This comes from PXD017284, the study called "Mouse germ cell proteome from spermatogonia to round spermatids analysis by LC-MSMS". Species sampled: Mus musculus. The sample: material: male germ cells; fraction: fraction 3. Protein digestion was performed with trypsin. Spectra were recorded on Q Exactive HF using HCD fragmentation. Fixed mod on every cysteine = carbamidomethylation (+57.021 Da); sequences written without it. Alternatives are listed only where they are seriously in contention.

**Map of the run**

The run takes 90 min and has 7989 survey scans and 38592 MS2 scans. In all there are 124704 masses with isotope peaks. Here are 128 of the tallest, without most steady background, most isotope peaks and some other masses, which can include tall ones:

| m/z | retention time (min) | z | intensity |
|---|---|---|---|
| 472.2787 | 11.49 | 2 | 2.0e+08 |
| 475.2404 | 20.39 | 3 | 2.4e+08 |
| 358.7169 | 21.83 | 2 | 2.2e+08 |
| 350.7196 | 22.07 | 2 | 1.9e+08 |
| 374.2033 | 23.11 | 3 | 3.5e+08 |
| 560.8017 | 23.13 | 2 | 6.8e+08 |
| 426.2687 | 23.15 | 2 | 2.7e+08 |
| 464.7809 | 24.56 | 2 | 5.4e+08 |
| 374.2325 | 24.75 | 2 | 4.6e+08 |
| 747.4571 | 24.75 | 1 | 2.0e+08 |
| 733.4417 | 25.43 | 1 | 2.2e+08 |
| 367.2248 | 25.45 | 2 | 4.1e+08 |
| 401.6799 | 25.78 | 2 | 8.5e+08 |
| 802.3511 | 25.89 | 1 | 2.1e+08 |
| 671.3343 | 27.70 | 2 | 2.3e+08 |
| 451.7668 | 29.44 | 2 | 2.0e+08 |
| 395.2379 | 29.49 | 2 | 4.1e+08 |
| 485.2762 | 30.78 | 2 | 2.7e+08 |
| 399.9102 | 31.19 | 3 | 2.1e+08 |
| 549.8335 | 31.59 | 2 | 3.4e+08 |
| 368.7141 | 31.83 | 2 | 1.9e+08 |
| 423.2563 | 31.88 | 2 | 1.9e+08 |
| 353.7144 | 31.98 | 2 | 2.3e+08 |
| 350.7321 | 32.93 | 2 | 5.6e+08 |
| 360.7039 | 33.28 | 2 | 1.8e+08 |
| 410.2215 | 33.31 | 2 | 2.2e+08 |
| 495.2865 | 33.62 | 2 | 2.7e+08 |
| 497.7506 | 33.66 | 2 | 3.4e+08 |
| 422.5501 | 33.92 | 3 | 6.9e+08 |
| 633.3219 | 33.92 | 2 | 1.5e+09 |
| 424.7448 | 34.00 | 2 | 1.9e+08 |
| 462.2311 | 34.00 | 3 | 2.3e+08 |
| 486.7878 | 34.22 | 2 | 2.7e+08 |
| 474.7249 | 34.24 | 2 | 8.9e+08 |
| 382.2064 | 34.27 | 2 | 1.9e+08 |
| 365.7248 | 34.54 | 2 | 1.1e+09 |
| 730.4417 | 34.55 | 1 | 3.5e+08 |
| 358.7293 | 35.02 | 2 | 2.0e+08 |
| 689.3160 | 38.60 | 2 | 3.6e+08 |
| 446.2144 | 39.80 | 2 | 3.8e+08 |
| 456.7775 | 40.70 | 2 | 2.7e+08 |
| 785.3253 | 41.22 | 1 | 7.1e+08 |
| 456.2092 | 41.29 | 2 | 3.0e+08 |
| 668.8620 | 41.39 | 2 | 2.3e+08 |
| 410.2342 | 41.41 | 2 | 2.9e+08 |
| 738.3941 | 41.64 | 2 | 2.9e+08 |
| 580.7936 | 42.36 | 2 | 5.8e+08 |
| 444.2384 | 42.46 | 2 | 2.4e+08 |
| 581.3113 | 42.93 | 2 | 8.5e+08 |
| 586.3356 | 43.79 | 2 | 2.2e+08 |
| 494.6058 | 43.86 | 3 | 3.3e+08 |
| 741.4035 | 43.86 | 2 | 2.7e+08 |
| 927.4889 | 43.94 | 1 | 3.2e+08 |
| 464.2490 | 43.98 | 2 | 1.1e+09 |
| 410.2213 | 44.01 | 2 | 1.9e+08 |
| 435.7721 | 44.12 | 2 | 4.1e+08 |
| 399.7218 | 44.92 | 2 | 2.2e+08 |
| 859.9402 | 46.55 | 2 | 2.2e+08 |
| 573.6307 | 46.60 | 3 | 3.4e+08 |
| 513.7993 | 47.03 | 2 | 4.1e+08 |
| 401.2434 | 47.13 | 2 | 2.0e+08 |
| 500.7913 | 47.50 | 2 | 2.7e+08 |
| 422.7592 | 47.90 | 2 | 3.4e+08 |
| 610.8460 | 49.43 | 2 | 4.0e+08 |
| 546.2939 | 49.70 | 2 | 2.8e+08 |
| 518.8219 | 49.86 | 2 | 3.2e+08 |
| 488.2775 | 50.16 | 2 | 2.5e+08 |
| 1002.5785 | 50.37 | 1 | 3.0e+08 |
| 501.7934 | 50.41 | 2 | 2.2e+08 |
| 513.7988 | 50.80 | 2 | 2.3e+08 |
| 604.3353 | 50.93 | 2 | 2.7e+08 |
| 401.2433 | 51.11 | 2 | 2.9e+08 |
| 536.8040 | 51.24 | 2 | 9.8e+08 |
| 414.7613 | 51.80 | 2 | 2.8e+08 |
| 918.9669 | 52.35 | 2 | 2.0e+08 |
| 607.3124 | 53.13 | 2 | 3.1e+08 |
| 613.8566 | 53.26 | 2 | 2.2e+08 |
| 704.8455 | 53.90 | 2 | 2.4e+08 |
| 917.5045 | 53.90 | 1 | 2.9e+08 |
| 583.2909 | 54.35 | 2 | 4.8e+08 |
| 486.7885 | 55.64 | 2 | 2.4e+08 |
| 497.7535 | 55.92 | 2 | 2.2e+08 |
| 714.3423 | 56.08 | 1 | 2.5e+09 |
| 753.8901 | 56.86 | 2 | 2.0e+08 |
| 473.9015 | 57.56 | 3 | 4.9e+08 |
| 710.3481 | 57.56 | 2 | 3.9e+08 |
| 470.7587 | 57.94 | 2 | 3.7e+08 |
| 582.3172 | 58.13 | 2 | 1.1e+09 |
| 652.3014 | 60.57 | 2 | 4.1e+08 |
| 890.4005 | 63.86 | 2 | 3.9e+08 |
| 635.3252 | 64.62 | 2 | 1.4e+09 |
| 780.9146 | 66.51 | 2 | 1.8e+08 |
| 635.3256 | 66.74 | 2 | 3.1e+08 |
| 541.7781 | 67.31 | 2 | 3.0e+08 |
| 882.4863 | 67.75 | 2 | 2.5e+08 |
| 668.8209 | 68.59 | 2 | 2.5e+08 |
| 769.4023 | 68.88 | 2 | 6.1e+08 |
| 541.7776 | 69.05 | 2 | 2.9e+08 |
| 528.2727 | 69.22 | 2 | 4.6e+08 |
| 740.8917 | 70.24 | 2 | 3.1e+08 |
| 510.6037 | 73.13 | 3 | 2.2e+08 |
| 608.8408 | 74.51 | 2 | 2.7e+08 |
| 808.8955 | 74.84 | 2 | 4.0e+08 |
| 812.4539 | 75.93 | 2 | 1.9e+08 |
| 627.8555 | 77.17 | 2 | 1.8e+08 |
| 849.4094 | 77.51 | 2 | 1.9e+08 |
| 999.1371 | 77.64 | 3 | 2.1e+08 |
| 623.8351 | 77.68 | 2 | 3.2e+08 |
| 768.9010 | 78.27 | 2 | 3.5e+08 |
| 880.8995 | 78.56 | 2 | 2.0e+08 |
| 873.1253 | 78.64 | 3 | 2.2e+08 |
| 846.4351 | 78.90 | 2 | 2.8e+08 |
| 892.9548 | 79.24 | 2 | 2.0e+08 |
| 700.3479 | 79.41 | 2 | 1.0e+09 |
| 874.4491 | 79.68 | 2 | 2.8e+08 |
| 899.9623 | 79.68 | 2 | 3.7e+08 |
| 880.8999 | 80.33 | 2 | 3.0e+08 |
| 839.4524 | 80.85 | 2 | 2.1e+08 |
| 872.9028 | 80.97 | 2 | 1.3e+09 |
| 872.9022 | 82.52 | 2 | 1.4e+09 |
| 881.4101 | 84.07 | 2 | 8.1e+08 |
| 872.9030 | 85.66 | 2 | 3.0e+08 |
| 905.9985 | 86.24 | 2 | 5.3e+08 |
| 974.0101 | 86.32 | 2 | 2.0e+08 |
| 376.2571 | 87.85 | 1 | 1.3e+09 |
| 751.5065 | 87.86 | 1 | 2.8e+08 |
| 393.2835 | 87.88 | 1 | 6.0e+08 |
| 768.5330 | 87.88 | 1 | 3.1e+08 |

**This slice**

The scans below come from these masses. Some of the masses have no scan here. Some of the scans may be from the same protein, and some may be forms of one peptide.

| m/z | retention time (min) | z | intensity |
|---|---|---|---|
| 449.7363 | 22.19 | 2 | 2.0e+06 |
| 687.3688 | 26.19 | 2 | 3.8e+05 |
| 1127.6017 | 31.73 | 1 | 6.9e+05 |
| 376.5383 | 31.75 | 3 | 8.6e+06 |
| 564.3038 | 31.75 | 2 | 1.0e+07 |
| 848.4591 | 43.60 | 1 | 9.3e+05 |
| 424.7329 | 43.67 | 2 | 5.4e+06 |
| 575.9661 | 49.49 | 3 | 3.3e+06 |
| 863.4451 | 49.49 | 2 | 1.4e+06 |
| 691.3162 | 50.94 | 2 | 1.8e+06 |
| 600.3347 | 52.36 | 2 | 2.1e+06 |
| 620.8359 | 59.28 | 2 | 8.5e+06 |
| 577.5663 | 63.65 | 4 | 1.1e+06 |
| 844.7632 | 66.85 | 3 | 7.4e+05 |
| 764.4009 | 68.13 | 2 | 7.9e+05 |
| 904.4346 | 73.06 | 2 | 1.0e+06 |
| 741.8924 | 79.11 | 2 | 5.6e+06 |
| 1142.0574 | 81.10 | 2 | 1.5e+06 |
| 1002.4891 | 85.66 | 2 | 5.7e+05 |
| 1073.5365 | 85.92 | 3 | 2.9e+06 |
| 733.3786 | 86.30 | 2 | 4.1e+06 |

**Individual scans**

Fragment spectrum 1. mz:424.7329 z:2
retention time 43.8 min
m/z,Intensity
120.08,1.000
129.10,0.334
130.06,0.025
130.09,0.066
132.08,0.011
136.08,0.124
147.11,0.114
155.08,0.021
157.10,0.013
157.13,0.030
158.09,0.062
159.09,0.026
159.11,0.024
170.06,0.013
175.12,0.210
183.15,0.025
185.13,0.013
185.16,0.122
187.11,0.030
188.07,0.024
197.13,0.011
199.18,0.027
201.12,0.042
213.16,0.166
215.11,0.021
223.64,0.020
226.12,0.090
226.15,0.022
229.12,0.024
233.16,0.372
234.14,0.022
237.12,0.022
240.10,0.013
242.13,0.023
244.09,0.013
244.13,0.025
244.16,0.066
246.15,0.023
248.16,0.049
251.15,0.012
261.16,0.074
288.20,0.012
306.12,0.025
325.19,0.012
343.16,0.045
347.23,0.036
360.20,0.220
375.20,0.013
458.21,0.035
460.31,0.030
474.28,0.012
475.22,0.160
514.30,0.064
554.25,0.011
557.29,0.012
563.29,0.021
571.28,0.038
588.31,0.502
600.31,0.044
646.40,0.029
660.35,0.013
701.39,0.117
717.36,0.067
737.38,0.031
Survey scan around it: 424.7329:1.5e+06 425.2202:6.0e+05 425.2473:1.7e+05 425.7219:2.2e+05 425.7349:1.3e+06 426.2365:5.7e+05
Shortlist:
1) FLLDNAR (99%)
Ion assignments:
120.08: imm(F)
588.31: y5
233.16: a2
360.20: y3
175.12: y1
475.22: y4
701.39: y6
261.16: b2
158.09: y1-NH3
343.16: internal LDN
571.28: y5-NH3
246.15: y2

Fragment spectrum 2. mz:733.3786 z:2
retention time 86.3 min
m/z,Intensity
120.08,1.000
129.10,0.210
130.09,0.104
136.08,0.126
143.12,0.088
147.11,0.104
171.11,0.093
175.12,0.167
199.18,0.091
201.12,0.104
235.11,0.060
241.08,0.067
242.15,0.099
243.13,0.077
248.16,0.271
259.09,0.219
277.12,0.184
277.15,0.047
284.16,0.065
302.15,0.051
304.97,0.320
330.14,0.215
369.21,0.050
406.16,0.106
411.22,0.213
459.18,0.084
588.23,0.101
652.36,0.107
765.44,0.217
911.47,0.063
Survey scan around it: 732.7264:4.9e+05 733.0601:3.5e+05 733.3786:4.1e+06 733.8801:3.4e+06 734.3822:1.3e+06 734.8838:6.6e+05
Shortlist:
1) [Gln->pyro-Glu]-QAFEEIILQYTK (99%)
Ion assignments:
120.08: imm(F)
248.16: y2
259.09: internal EE
765.44: y6
330.14: b3
411.22: y3
129.10: y1-H2O
277.12: internal FE
136.08: imm(Y)
652.36: y5
406.16: internal FEE
130.09: y1-NH3
147.11: y1
588.23: b5
242.15: internal LQ
459.18: b4
243.13: internal EI
241.08: internal EE-H2O
302.15: a3

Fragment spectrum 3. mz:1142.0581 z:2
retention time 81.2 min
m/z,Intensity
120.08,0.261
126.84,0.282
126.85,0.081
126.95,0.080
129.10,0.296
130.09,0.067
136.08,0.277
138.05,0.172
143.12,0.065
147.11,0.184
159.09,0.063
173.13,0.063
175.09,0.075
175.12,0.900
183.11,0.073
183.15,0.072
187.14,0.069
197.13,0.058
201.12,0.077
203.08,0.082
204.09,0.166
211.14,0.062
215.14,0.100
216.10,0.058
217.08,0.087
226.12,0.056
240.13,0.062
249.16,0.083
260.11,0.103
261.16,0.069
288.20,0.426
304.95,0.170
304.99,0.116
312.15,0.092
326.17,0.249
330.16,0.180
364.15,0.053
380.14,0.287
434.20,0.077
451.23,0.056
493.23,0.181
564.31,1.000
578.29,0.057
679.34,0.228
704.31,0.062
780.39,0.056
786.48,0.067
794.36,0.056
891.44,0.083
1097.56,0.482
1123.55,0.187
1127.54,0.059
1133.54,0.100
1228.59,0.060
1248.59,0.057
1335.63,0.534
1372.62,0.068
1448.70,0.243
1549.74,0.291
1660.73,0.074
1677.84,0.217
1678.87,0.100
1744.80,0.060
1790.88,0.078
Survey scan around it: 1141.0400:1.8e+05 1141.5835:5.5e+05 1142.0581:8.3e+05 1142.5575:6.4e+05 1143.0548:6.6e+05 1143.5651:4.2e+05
Shortlist:
1) ISEYLQTISDLETNCLDLR (99%)
Ion assignments:
175.12: y1
1335.63: y11
288.20: y2
1549.74: y13
380.14: internal SEY
136.08: imm(Y)
1448.70: y12
1677.84: y14
493.23: b4
330.16: b3
1133.54: y9
312.15: b3-H2O
891.44: y7
1790.88: y15
201.12: b2
183.11: b2-H2O
173.13: a2
1248.59: y10

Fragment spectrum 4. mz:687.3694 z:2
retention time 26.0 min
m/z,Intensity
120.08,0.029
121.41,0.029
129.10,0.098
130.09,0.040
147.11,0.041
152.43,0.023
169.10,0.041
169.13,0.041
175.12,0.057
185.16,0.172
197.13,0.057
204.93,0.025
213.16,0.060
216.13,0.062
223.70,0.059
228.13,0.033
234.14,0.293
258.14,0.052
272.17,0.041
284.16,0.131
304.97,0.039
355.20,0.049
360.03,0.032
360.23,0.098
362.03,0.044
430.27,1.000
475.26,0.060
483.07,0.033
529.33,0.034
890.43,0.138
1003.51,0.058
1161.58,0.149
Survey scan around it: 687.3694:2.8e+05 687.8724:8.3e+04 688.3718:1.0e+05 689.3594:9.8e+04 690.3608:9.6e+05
Shortlist:
1) VISALSEQAN[Deamidated]GKR (98%)
Ion assignments:
185.16: a2
1161.58: y11
890.43: y8
360.23: y3
213.16: b2
475.26: y4
1003.51: y9
175.12: y1

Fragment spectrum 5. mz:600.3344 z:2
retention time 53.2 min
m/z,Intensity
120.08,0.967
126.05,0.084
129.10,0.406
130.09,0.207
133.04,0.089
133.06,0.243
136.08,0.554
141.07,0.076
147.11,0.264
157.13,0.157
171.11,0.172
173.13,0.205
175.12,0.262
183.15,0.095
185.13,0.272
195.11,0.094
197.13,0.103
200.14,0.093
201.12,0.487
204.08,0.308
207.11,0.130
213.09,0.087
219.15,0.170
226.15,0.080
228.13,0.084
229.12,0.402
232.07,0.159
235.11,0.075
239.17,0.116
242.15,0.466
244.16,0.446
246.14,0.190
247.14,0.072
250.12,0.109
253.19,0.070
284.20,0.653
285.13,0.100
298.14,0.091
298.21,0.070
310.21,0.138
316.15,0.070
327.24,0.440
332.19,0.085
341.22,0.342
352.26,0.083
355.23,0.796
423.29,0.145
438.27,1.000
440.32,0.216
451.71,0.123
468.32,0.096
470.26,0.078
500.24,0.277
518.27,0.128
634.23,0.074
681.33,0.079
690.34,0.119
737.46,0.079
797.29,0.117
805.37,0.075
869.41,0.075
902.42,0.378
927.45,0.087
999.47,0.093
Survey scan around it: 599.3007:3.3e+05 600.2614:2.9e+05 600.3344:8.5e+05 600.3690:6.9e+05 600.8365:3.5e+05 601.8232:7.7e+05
Shortlist:
1) VESFSVIPPPK (99%)
Ion assignments:
438.27: y4
120.08: imm(F)
201.12: a2
244.16: y2
129.10: y1-H2O
229.12: b2
341.22: y3
147.11: y1
130.09: y1-NH3
310.21: internal VIP
298.14: b3-H2O
226.15: y2-H2O
737.46: y7
316.15: b3

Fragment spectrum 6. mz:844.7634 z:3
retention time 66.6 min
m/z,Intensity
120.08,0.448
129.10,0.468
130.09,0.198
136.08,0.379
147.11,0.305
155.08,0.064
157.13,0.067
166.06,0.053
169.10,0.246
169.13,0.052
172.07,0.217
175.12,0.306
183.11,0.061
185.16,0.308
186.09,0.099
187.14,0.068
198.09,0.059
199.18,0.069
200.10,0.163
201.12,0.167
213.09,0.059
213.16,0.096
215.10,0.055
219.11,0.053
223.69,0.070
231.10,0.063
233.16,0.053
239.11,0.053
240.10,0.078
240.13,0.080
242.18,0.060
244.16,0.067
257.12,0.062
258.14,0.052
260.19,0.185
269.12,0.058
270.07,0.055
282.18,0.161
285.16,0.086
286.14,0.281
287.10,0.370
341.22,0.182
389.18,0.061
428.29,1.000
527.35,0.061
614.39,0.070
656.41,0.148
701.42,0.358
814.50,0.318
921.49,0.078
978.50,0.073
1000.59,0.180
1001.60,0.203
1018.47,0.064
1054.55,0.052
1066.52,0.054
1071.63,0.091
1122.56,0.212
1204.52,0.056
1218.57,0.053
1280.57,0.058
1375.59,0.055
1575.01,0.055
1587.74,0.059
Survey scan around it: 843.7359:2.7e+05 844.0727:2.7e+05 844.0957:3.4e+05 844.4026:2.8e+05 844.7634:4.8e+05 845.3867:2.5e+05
Shortlist:
1) VIQNSAECTEAQQASVLSSVPALK via the M+2 peak (90%)
Ion assignments:
428.29: y4
129.10: y1-H2O
701.42: y7
814.50: y8
185.16: a2
147.11: y1
1001.60: y10 13C
130.09: y1-NH3
260.19: y2
341.22: b3
1000.59: y10
282.18: internal PAL
213.16: b2
1071.63: y11
240.13: internal ASV-H2O
614.39: y6
527.35: y5
242.18: y2-H2O
258.14: internal ASV

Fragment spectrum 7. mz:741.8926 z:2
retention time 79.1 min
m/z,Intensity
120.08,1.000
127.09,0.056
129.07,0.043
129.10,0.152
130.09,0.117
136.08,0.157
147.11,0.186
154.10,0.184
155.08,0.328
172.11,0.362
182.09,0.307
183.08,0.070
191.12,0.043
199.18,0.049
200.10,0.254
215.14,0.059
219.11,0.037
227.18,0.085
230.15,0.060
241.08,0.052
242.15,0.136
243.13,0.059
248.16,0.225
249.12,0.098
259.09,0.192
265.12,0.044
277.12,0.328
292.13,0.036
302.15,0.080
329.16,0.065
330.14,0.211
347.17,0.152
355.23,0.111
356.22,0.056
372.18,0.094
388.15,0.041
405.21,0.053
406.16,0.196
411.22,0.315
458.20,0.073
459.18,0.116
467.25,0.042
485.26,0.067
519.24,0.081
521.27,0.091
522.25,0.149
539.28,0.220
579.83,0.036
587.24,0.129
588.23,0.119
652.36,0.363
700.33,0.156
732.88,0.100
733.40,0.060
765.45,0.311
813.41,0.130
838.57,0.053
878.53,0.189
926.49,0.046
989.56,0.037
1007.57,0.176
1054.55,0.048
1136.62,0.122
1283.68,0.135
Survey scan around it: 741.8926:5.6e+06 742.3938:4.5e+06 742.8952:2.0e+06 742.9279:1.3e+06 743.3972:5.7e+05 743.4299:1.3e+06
Against scan 2, the neutral mass is about 17.03 Da heavier. Shared peaks include that scan's y1, y2, y3, y5 and y6. Shifted by that mass: scan 2's b3 to 347.17.
Shortlist:
1) QAFEEIILQYTK (99%)
Ion assignments:
120.08: imm(F)
652.36: y5
172.11: a2
277.12: internal FE
411.22: y3
765.45: y6
182.09: b2-H2O
200.10: b2
248.16: y2
539.28: y4
330.14: b3-NH3
406.16: internal FEE
259.09: internal EE
878.53: y7
147.11: y1
1007.57: y8
136.08: imm(Y)
700.33: b6-H2O
347.17: b3
129.10: y1-H2O
522.25: y4-NH3
242.15: internal LQ
1283.68: y10
813.41: b7-H2O
587.24: b5-H2O
1136.62: y9
588.23: b5-NH3
130.09: y1-NH3
459.18: b4-NH3
355.23: internal ILQ
732.88: p-H2O++
249.12: internal FE-CO
372.18: internal EEI
521.27: y4-H2O
227.18: internal II
519.24: internal FEEI
458.20: b4-H2O
183.08: b2-NH3
485.26: internal EEII
329.16: b3-H2O
230.15: y2-H2O
215.14: internal EI-CO
243.13: internal EI
356.22: internal EII
405.21: internal LQY
241.08: internal EE-H2O
199.18: internal II-CO
1054.55: b9-H2O
926.49: b8-H2O
265.12: internal YT
191.12: internal AF-CO
388.15: internal FEE-H2O
989.56: y8-H2O
219.11: internal AF
292.13: internal QY

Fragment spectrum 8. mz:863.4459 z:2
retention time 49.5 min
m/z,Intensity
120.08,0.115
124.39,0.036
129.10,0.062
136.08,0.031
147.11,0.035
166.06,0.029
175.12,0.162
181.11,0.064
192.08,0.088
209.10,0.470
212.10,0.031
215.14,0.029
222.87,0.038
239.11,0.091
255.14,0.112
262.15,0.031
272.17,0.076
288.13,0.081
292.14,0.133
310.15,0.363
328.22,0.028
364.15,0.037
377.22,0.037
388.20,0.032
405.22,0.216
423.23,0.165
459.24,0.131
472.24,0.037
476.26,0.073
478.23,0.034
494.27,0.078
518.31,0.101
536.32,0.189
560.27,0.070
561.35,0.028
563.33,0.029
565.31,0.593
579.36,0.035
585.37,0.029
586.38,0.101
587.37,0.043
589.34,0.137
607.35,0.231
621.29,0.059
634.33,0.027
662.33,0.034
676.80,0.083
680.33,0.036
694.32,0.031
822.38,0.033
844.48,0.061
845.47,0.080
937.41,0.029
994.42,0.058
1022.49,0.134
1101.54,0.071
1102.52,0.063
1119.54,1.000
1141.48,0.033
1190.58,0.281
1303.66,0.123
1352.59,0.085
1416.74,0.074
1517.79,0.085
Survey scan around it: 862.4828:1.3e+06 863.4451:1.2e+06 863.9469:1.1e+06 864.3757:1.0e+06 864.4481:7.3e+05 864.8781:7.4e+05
Shortlist:
1) AHTLLAPPSASN[Deamidated]ATFAR (99%)
Ion assignments:
1119.54: y11
565.31: y5
209.10: b2
310.15: b3
1190.58: y12
607.35: b6
405.22: b4-H2O
536.32: b5
423.23: b4
175.12: y1
589.34: b6-H2O
1022.49: y10
292.14: b3-H2O
1303.66: y13
120.08: imm(F)
518.31: b5-H2O
239.11: internal HT
1517.79: y15
494.27: y4
1416.74: y14
476.26: y4-H2O
1101.54: y11-H2O
560.27: y11++
181.11: a2
1102.52: y11-NH3
680.33: y6
579.36: a6
662.33: y6-H2O
215.14: internal TL
328.22: internal TLL

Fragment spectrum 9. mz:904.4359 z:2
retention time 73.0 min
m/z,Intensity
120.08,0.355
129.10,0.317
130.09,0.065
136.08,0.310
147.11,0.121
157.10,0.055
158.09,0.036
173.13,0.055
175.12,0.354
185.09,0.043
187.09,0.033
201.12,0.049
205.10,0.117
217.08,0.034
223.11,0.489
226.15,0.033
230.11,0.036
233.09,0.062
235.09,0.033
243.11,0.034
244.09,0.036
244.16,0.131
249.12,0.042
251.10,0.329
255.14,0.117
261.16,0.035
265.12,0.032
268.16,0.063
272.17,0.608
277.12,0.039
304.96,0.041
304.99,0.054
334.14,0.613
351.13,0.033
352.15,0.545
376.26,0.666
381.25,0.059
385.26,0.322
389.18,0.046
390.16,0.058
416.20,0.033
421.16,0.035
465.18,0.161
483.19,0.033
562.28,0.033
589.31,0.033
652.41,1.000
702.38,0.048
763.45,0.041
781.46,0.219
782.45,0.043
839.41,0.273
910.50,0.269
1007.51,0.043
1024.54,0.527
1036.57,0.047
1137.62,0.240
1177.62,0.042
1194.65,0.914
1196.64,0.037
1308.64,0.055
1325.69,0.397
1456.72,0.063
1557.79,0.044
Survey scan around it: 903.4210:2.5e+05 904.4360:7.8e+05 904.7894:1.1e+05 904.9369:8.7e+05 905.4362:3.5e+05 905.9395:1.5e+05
Shortlist:
1) SYTMMGLNEEPGIIPR (99%)
Ion assignments:
652.41: y6
1194.65: y11
334.14: b3-H2O
272.17: y2
352.15: b3
1024.54: y9
223.11: a2
1325.69: y12
175.12: y1
251.10: b2
385.26: y3
136.08: imm(Y)
910.50: y8
1137.62: y10
781.46: y7
465.18: b4-H2O
255.14: y2-NH3
268.16: internal PGI
1456.72: y13
233.09: b2-H2O
381.25: internal PGII
1007.51: y9-NH3
1177.62: y11-NH3
763.45: y7-H2O
158.09: y1-NH3
421.16: internal TMMG
483.19: b4
416.20: internal MGLN
589.31: y11-NH3++
265.12: internal YT

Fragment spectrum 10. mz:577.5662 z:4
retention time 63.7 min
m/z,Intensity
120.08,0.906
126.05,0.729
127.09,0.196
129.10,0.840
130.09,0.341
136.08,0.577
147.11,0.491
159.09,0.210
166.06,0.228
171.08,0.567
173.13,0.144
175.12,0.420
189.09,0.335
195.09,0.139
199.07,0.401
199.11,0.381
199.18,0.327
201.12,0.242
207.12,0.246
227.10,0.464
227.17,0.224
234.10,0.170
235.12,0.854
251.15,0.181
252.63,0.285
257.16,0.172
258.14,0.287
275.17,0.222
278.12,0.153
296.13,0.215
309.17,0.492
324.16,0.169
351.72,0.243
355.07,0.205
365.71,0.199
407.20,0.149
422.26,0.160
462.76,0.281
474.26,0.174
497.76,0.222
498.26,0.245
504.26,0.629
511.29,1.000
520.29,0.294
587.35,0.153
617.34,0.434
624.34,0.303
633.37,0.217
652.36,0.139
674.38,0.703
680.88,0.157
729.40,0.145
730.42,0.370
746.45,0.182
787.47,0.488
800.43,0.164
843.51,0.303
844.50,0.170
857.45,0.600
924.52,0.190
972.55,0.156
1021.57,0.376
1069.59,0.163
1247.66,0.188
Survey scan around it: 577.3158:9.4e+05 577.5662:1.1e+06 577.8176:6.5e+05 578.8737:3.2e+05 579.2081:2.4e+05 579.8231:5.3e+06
Shortlist:
1) ESPPTAHLILPEPHISLAQQK via the M+1 peak (99%)
Ion assignments:
511.29: y9++
129.10: y1-H2O
674.38: y6
504.26: internal PPTAH
147.11: y1
787.47: y7
617.34: internal PPTAHL
199.07: b2-H2O
1021.57: y9
130.09: y1-NH3
189.09: a2
624.34: y11++
520.29: internal PTAHL
258.14: y2-NH3
462.76: y8++
275.17: y2
633.37: internal PTAHLI
296.13: b3-H2O
924.52: y8
474.26: y4
257.16: y2-H2O
324.16: internal PEP
680.88: y12++
587.35: y5
407.20: internal PTAH

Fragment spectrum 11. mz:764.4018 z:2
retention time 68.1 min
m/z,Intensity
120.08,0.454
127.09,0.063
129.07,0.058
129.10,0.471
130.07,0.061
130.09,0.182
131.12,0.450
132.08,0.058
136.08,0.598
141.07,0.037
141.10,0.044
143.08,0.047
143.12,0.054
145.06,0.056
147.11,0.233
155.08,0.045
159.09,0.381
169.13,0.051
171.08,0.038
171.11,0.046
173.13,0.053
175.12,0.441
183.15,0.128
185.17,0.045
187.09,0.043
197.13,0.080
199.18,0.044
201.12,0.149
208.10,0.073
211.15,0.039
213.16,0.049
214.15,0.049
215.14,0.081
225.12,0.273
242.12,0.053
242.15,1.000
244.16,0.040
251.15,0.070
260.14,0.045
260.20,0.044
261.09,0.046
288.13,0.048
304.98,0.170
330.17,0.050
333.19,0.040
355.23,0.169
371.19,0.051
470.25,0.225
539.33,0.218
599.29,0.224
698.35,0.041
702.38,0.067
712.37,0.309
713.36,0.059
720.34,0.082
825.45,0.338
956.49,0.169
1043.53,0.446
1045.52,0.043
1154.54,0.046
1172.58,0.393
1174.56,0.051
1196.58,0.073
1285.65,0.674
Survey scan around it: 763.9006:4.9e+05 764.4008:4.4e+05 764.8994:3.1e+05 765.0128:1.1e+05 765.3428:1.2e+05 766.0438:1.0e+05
Shortlist:
1) LQLESMLLETGHR via the M+1 peak (99%)
Ion assignments:
242.15: b2
1285.65: y11
1043.53: y9
175.12: y1
1172.58: y10
825.45: y7
712.37: y6
225.12: b2-NH3
470.25: y4
599.29: y5
956.49: y8
355.23: b3
371.19: internal QLE
330.17: internal LES
214.15: a2
698.35: y12-H2O++

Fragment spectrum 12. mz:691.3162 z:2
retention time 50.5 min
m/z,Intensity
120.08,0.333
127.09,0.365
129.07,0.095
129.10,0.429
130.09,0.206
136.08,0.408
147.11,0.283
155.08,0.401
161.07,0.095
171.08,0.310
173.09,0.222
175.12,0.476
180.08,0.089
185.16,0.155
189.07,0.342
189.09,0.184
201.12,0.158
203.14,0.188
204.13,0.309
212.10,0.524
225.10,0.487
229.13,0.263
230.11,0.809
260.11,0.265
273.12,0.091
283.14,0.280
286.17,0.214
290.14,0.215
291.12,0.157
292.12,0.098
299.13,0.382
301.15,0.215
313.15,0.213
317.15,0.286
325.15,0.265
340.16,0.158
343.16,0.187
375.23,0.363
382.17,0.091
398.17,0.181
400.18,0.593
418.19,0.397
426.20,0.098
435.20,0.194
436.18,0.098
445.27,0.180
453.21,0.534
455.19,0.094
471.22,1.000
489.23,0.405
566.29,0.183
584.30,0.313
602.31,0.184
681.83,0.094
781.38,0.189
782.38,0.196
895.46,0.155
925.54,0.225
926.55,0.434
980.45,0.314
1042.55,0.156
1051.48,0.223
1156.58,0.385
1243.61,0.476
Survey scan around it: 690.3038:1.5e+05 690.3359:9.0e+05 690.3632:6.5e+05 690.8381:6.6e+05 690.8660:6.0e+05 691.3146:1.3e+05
Shortlist:
1) GMAAAGNYAWVN[Deamidated]R (75%)
Ion assignments:
175.12: y1
136.08: imm(Y)
189.07: b2
980.45: y8
260.11: b3
1051.48: y9
290.14: y2
161.07: a2
273.12: y2-NH3

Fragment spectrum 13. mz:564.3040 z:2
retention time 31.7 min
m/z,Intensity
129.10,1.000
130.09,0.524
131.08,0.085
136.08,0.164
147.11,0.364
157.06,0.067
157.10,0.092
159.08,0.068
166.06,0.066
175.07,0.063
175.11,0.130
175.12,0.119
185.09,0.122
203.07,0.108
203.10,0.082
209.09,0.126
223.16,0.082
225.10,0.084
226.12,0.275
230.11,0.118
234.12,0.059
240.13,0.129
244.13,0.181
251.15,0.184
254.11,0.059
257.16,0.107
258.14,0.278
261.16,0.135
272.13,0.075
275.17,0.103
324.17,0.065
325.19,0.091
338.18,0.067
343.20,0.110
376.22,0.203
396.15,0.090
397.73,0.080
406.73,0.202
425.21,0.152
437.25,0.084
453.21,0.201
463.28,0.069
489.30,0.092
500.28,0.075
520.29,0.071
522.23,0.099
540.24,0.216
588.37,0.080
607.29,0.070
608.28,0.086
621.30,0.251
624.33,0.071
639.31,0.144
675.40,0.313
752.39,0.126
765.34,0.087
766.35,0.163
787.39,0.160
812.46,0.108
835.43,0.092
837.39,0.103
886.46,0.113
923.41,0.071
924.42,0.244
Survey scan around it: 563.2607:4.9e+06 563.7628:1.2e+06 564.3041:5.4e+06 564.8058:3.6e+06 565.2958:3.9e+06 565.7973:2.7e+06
Shortlist:
1) SDLHSVLTQK (99%)
Ion assignments:
129.10: y1-H2O
130.09: y1-NH3
147.11: y1
675.40: y6
258.14: y2-NH3
621.30: b6-H2O
540.24: b5
376.22: y3
406.73: y7++
453.21: b4
425.21: a4
639.31: b6
752.39: b7
343.20: internal LTQ
203.07: b2
812.46: y7
257.16: y2-H2O
275.17: y2
522.23: b5-H2O
489.30: y4
835.43: b8-H2O
325.19: internal LTQ-H2O
437.25: internal LHSV
397.73: y7-H2O++
588.37: y5
463.28: y8++
338.18: internal LHS
324.17: internal HSV
175.07: a2

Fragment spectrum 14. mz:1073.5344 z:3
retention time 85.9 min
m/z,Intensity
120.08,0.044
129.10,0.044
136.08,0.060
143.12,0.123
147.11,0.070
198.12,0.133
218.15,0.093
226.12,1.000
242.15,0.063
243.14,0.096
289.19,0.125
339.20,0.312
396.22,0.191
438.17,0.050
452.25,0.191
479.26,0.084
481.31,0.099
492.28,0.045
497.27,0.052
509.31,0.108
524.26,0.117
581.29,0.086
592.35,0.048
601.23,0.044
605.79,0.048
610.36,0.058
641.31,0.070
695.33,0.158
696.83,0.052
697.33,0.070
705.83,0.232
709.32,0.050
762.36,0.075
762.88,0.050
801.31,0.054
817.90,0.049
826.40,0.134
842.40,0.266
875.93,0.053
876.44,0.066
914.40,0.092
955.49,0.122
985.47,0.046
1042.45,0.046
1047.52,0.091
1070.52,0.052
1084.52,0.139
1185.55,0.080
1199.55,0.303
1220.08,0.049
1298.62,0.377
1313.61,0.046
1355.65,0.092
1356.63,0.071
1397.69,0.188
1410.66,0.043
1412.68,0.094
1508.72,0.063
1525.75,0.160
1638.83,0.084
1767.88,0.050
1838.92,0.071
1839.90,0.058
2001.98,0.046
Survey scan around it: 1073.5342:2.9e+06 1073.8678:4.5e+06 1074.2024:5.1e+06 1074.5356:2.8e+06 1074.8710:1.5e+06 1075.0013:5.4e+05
Shortlist:
1) GLPQLGTLGAGN[Deamidated]HYAEIQVVDEIFNEYAAK (80%)
Ion assignments:
226.12: internal PQ
1298.62: y11
339.20: internal LPQ
1199.55: y10
842.40: y7
396.22: b4
452.25: y4
1397.69: y12
1525.75: y13
695.33: y6
1084.52: y9
198.12: internal PQ-CO
289.19: y3
143.12: a2
955.49: y8
509.31: b5
481.31: a5
218.15: y2
1355.65: y25++
581.29: y5
1638.83: y14
1838.92: y16
147.11: y1
242.15: internal QL
1508.72: y13-NH3
136.08: imm(Y)
610.36: internal PQLGTL
875.93: y15-NH3++
497.27: internal PQLGT
1767.88: y15
1220.08: y22++
2001.98: y17
492.28: b5-NH3
120.08: imm(F)
129.10: y1-H2O

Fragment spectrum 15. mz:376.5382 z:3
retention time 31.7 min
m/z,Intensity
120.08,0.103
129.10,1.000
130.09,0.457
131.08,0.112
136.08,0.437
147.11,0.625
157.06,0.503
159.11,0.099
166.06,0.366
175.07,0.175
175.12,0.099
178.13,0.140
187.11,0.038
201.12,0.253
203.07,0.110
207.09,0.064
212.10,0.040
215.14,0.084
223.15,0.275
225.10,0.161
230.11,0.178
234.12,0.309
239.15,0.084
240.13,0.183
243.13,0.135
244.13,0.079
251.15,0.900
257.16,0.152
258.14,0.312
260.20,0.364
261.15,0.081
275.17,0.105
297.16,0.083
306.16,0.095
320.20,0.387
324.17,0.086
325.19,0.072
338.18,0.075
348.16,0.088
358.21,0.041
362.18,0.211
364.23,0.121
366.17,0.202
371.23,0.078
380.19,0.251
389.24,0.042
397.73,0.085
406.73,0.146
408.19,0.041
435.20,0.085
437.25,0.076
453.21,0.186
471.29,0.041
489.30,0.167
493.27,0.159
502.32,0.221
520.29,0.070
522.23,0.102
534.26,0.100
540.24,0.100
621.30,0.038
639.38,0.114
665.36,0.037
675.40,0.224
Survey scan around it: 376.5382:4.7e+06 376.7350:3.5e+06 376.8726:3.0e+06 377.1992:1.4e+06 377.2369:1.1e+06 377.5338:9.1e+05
Same neutral mass as scan 13, in a different charge state and at about the same time. The peaks in common include scan 13's b2, b4, b5, y1, y2, y4, y6 and y7++.
Shortlist:
1) SDLHSVLTQK (99%)
Ion assignments:
129.10: y1-H2O
147.11: y1
130.09: y1-NH3
258.14: y2-NH3
675.40: y6
366.17: internal DLH
453.21: b4
175.07: a2
489.30: y4
257.16: y2-H2O
406.73: y7++
203.07: b2
275.17: y2
522.23: b5-H2O
540.24: b5
324.17: internal HSV
397.73: y7-H2O++
435.20: b4-H2O
338.18: internal LHS
358.21: y3-H2O
471.29: y4-H2O
621.30: b6-H2O

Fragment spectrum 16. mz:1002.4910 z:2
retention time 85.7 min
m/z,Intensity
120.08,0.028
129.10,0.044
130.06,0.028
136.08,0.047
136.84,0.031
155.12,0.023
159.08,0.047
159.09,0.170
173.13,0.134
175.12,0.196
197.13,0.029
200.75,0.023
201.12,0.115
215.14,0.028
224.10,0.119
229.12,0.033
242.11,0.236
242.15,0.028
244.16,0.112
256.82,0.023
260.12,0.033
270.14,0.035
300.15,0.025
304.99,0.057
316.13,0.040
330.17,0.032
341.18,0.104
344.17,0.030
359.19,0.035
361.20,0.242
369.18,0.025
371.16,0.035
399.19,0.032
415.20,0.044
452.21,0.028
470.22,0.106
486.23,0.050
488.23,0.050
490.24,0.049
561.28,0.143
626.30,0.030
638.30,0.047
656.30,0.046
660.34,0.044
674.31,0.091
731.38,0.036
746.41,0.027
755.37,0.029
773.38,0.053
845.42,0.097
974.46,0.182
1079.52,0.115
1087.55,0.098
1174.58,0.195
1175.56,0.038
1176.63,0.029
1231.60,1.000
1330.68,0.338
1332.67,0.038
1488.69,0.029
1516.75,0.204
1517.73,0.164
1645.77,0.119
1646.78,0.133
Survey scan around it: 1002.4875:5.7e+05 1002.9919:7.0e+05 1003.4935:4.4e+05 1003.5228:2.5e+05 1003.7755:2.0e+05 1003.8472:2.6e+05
Shortlist:
1) ASTVEWVGSLENAVAEWR (99%)
Ion assignments:
1231.60: y11
1330.68: y12
361.20: y2
242.11: b3-H2O
1516.75: y13
175.12: y1
1174.58: y10
974.46: y8
159.09: imm(W)
561.28: y4
173.13: internal TV-CO
1646.78: y14 13C
1645.77: y14
201.12: internal TV
470.22: b5-H2O
341.18: b4-H2O
1087.55: y9
845.42: y7
674.31: b6
773.38: b7
486.23: internal VAEW
488.23: b5
490.24: y3
159.08: b2
656.30: b6-H2O
415.20: internal VEW
660.34: y5
316.13: internal EW
731.38: y6
359.19: b4
229.12: internal VE
260.12: b3
330.17: internal TVE
344.17: y2-NH3
755.37: b7-H2O
242.15: internal AVA
300.15: internal VAE

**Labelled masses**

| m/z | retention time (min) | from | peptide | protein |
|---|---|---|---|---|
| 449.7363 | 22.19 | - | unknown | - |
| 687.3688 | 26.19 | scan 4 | VISALSEQAN[Deamidated]GKR | Kif14 |
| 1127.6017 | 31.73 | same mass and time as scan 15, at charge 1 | SDLHSVLTQK | Atg16l1 |
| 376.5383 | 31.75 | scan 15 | SDLHSVLTQK | Atg16l1 |
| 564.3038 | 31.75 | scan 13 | SDLHSVLTQK | Atg16l1 |
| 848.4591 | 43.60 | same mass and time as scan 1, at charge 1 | FLLDNAR | Atg16l1 |
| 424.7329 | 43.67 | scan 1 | FLLDNAR | Atg16l1 |
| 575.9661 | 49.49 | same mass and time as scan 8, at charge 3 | AHTLLAPPSASN[Deamidated]ATFAR | Pold2 |
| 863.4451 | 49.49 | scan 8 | AHTLLAPPSASN[Deamidated]ATFAR | Pold2 |
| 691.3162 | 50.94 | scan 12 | GMAAAGNYAWVN[Deamidated]R (uncertain) | Rtcb, if the peptide is right |
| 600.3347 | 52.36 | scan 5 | VESFSVIPPPK | Ankhd1 |
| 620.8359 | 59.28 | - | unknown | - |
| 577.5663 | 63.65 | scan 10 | ESPPTAHLILPEPHISLAQQK via the M+1 peak | Ankhd1 |
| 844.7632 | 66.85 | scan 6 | VIQNSAECTEAQQASVLSSVPALK via the M+2 peak | a variant or close relative of Ankhd1 |
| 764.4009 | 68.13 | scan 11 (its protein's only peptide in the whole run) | LQLESMLLETGHR via the M+1 peak | Cinp (rests on one peptide) |
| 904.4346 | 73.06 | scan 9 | SYTMMGLNEEPGIIPR | Kif14 |
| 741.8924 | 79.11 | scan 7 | QAFEEIILQYTK | Atg16l1 |
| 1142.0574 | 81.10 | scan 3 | ISEYLQTISDLETNCLDLR | Atg16l1 |
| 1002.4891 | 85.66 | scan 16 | ASTVEWVGSLENAVAEWR | Kif14 |
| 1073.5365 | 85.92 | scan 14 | GLPQLGTLGAGN[Deamidated]HYAEIQVVDEIFNEYAAK (uncertain) | Rtcb, if the peptide is right |
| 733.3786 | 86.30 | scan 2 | [Gln->pyro-Glu]-QAFEEIILQYTK | Atg16l1 |

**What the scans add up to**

- Scans 1, 2, 3, 7, 13 and 15: 4 peptides of Autophagy-related protein 16-1 (Atg16l1, Q8C0J2). These scans cover residues 30-41, 46-55, 131-149 and 416-422 of its 607 residues.
- Scans 4, 9 and 16: 3 peptides of Kinesin-like protein KIF14 (Kif14, L0N7N1). These scans cover residues 489-504, 671-683 and 1489-1506 of its 1674 residues.
- Scans 5, 6 and 10: 3 peptides of Ankyrin repeat and KH domain containing 1 (Ankhd1, E9PUR0) or of its close relatives.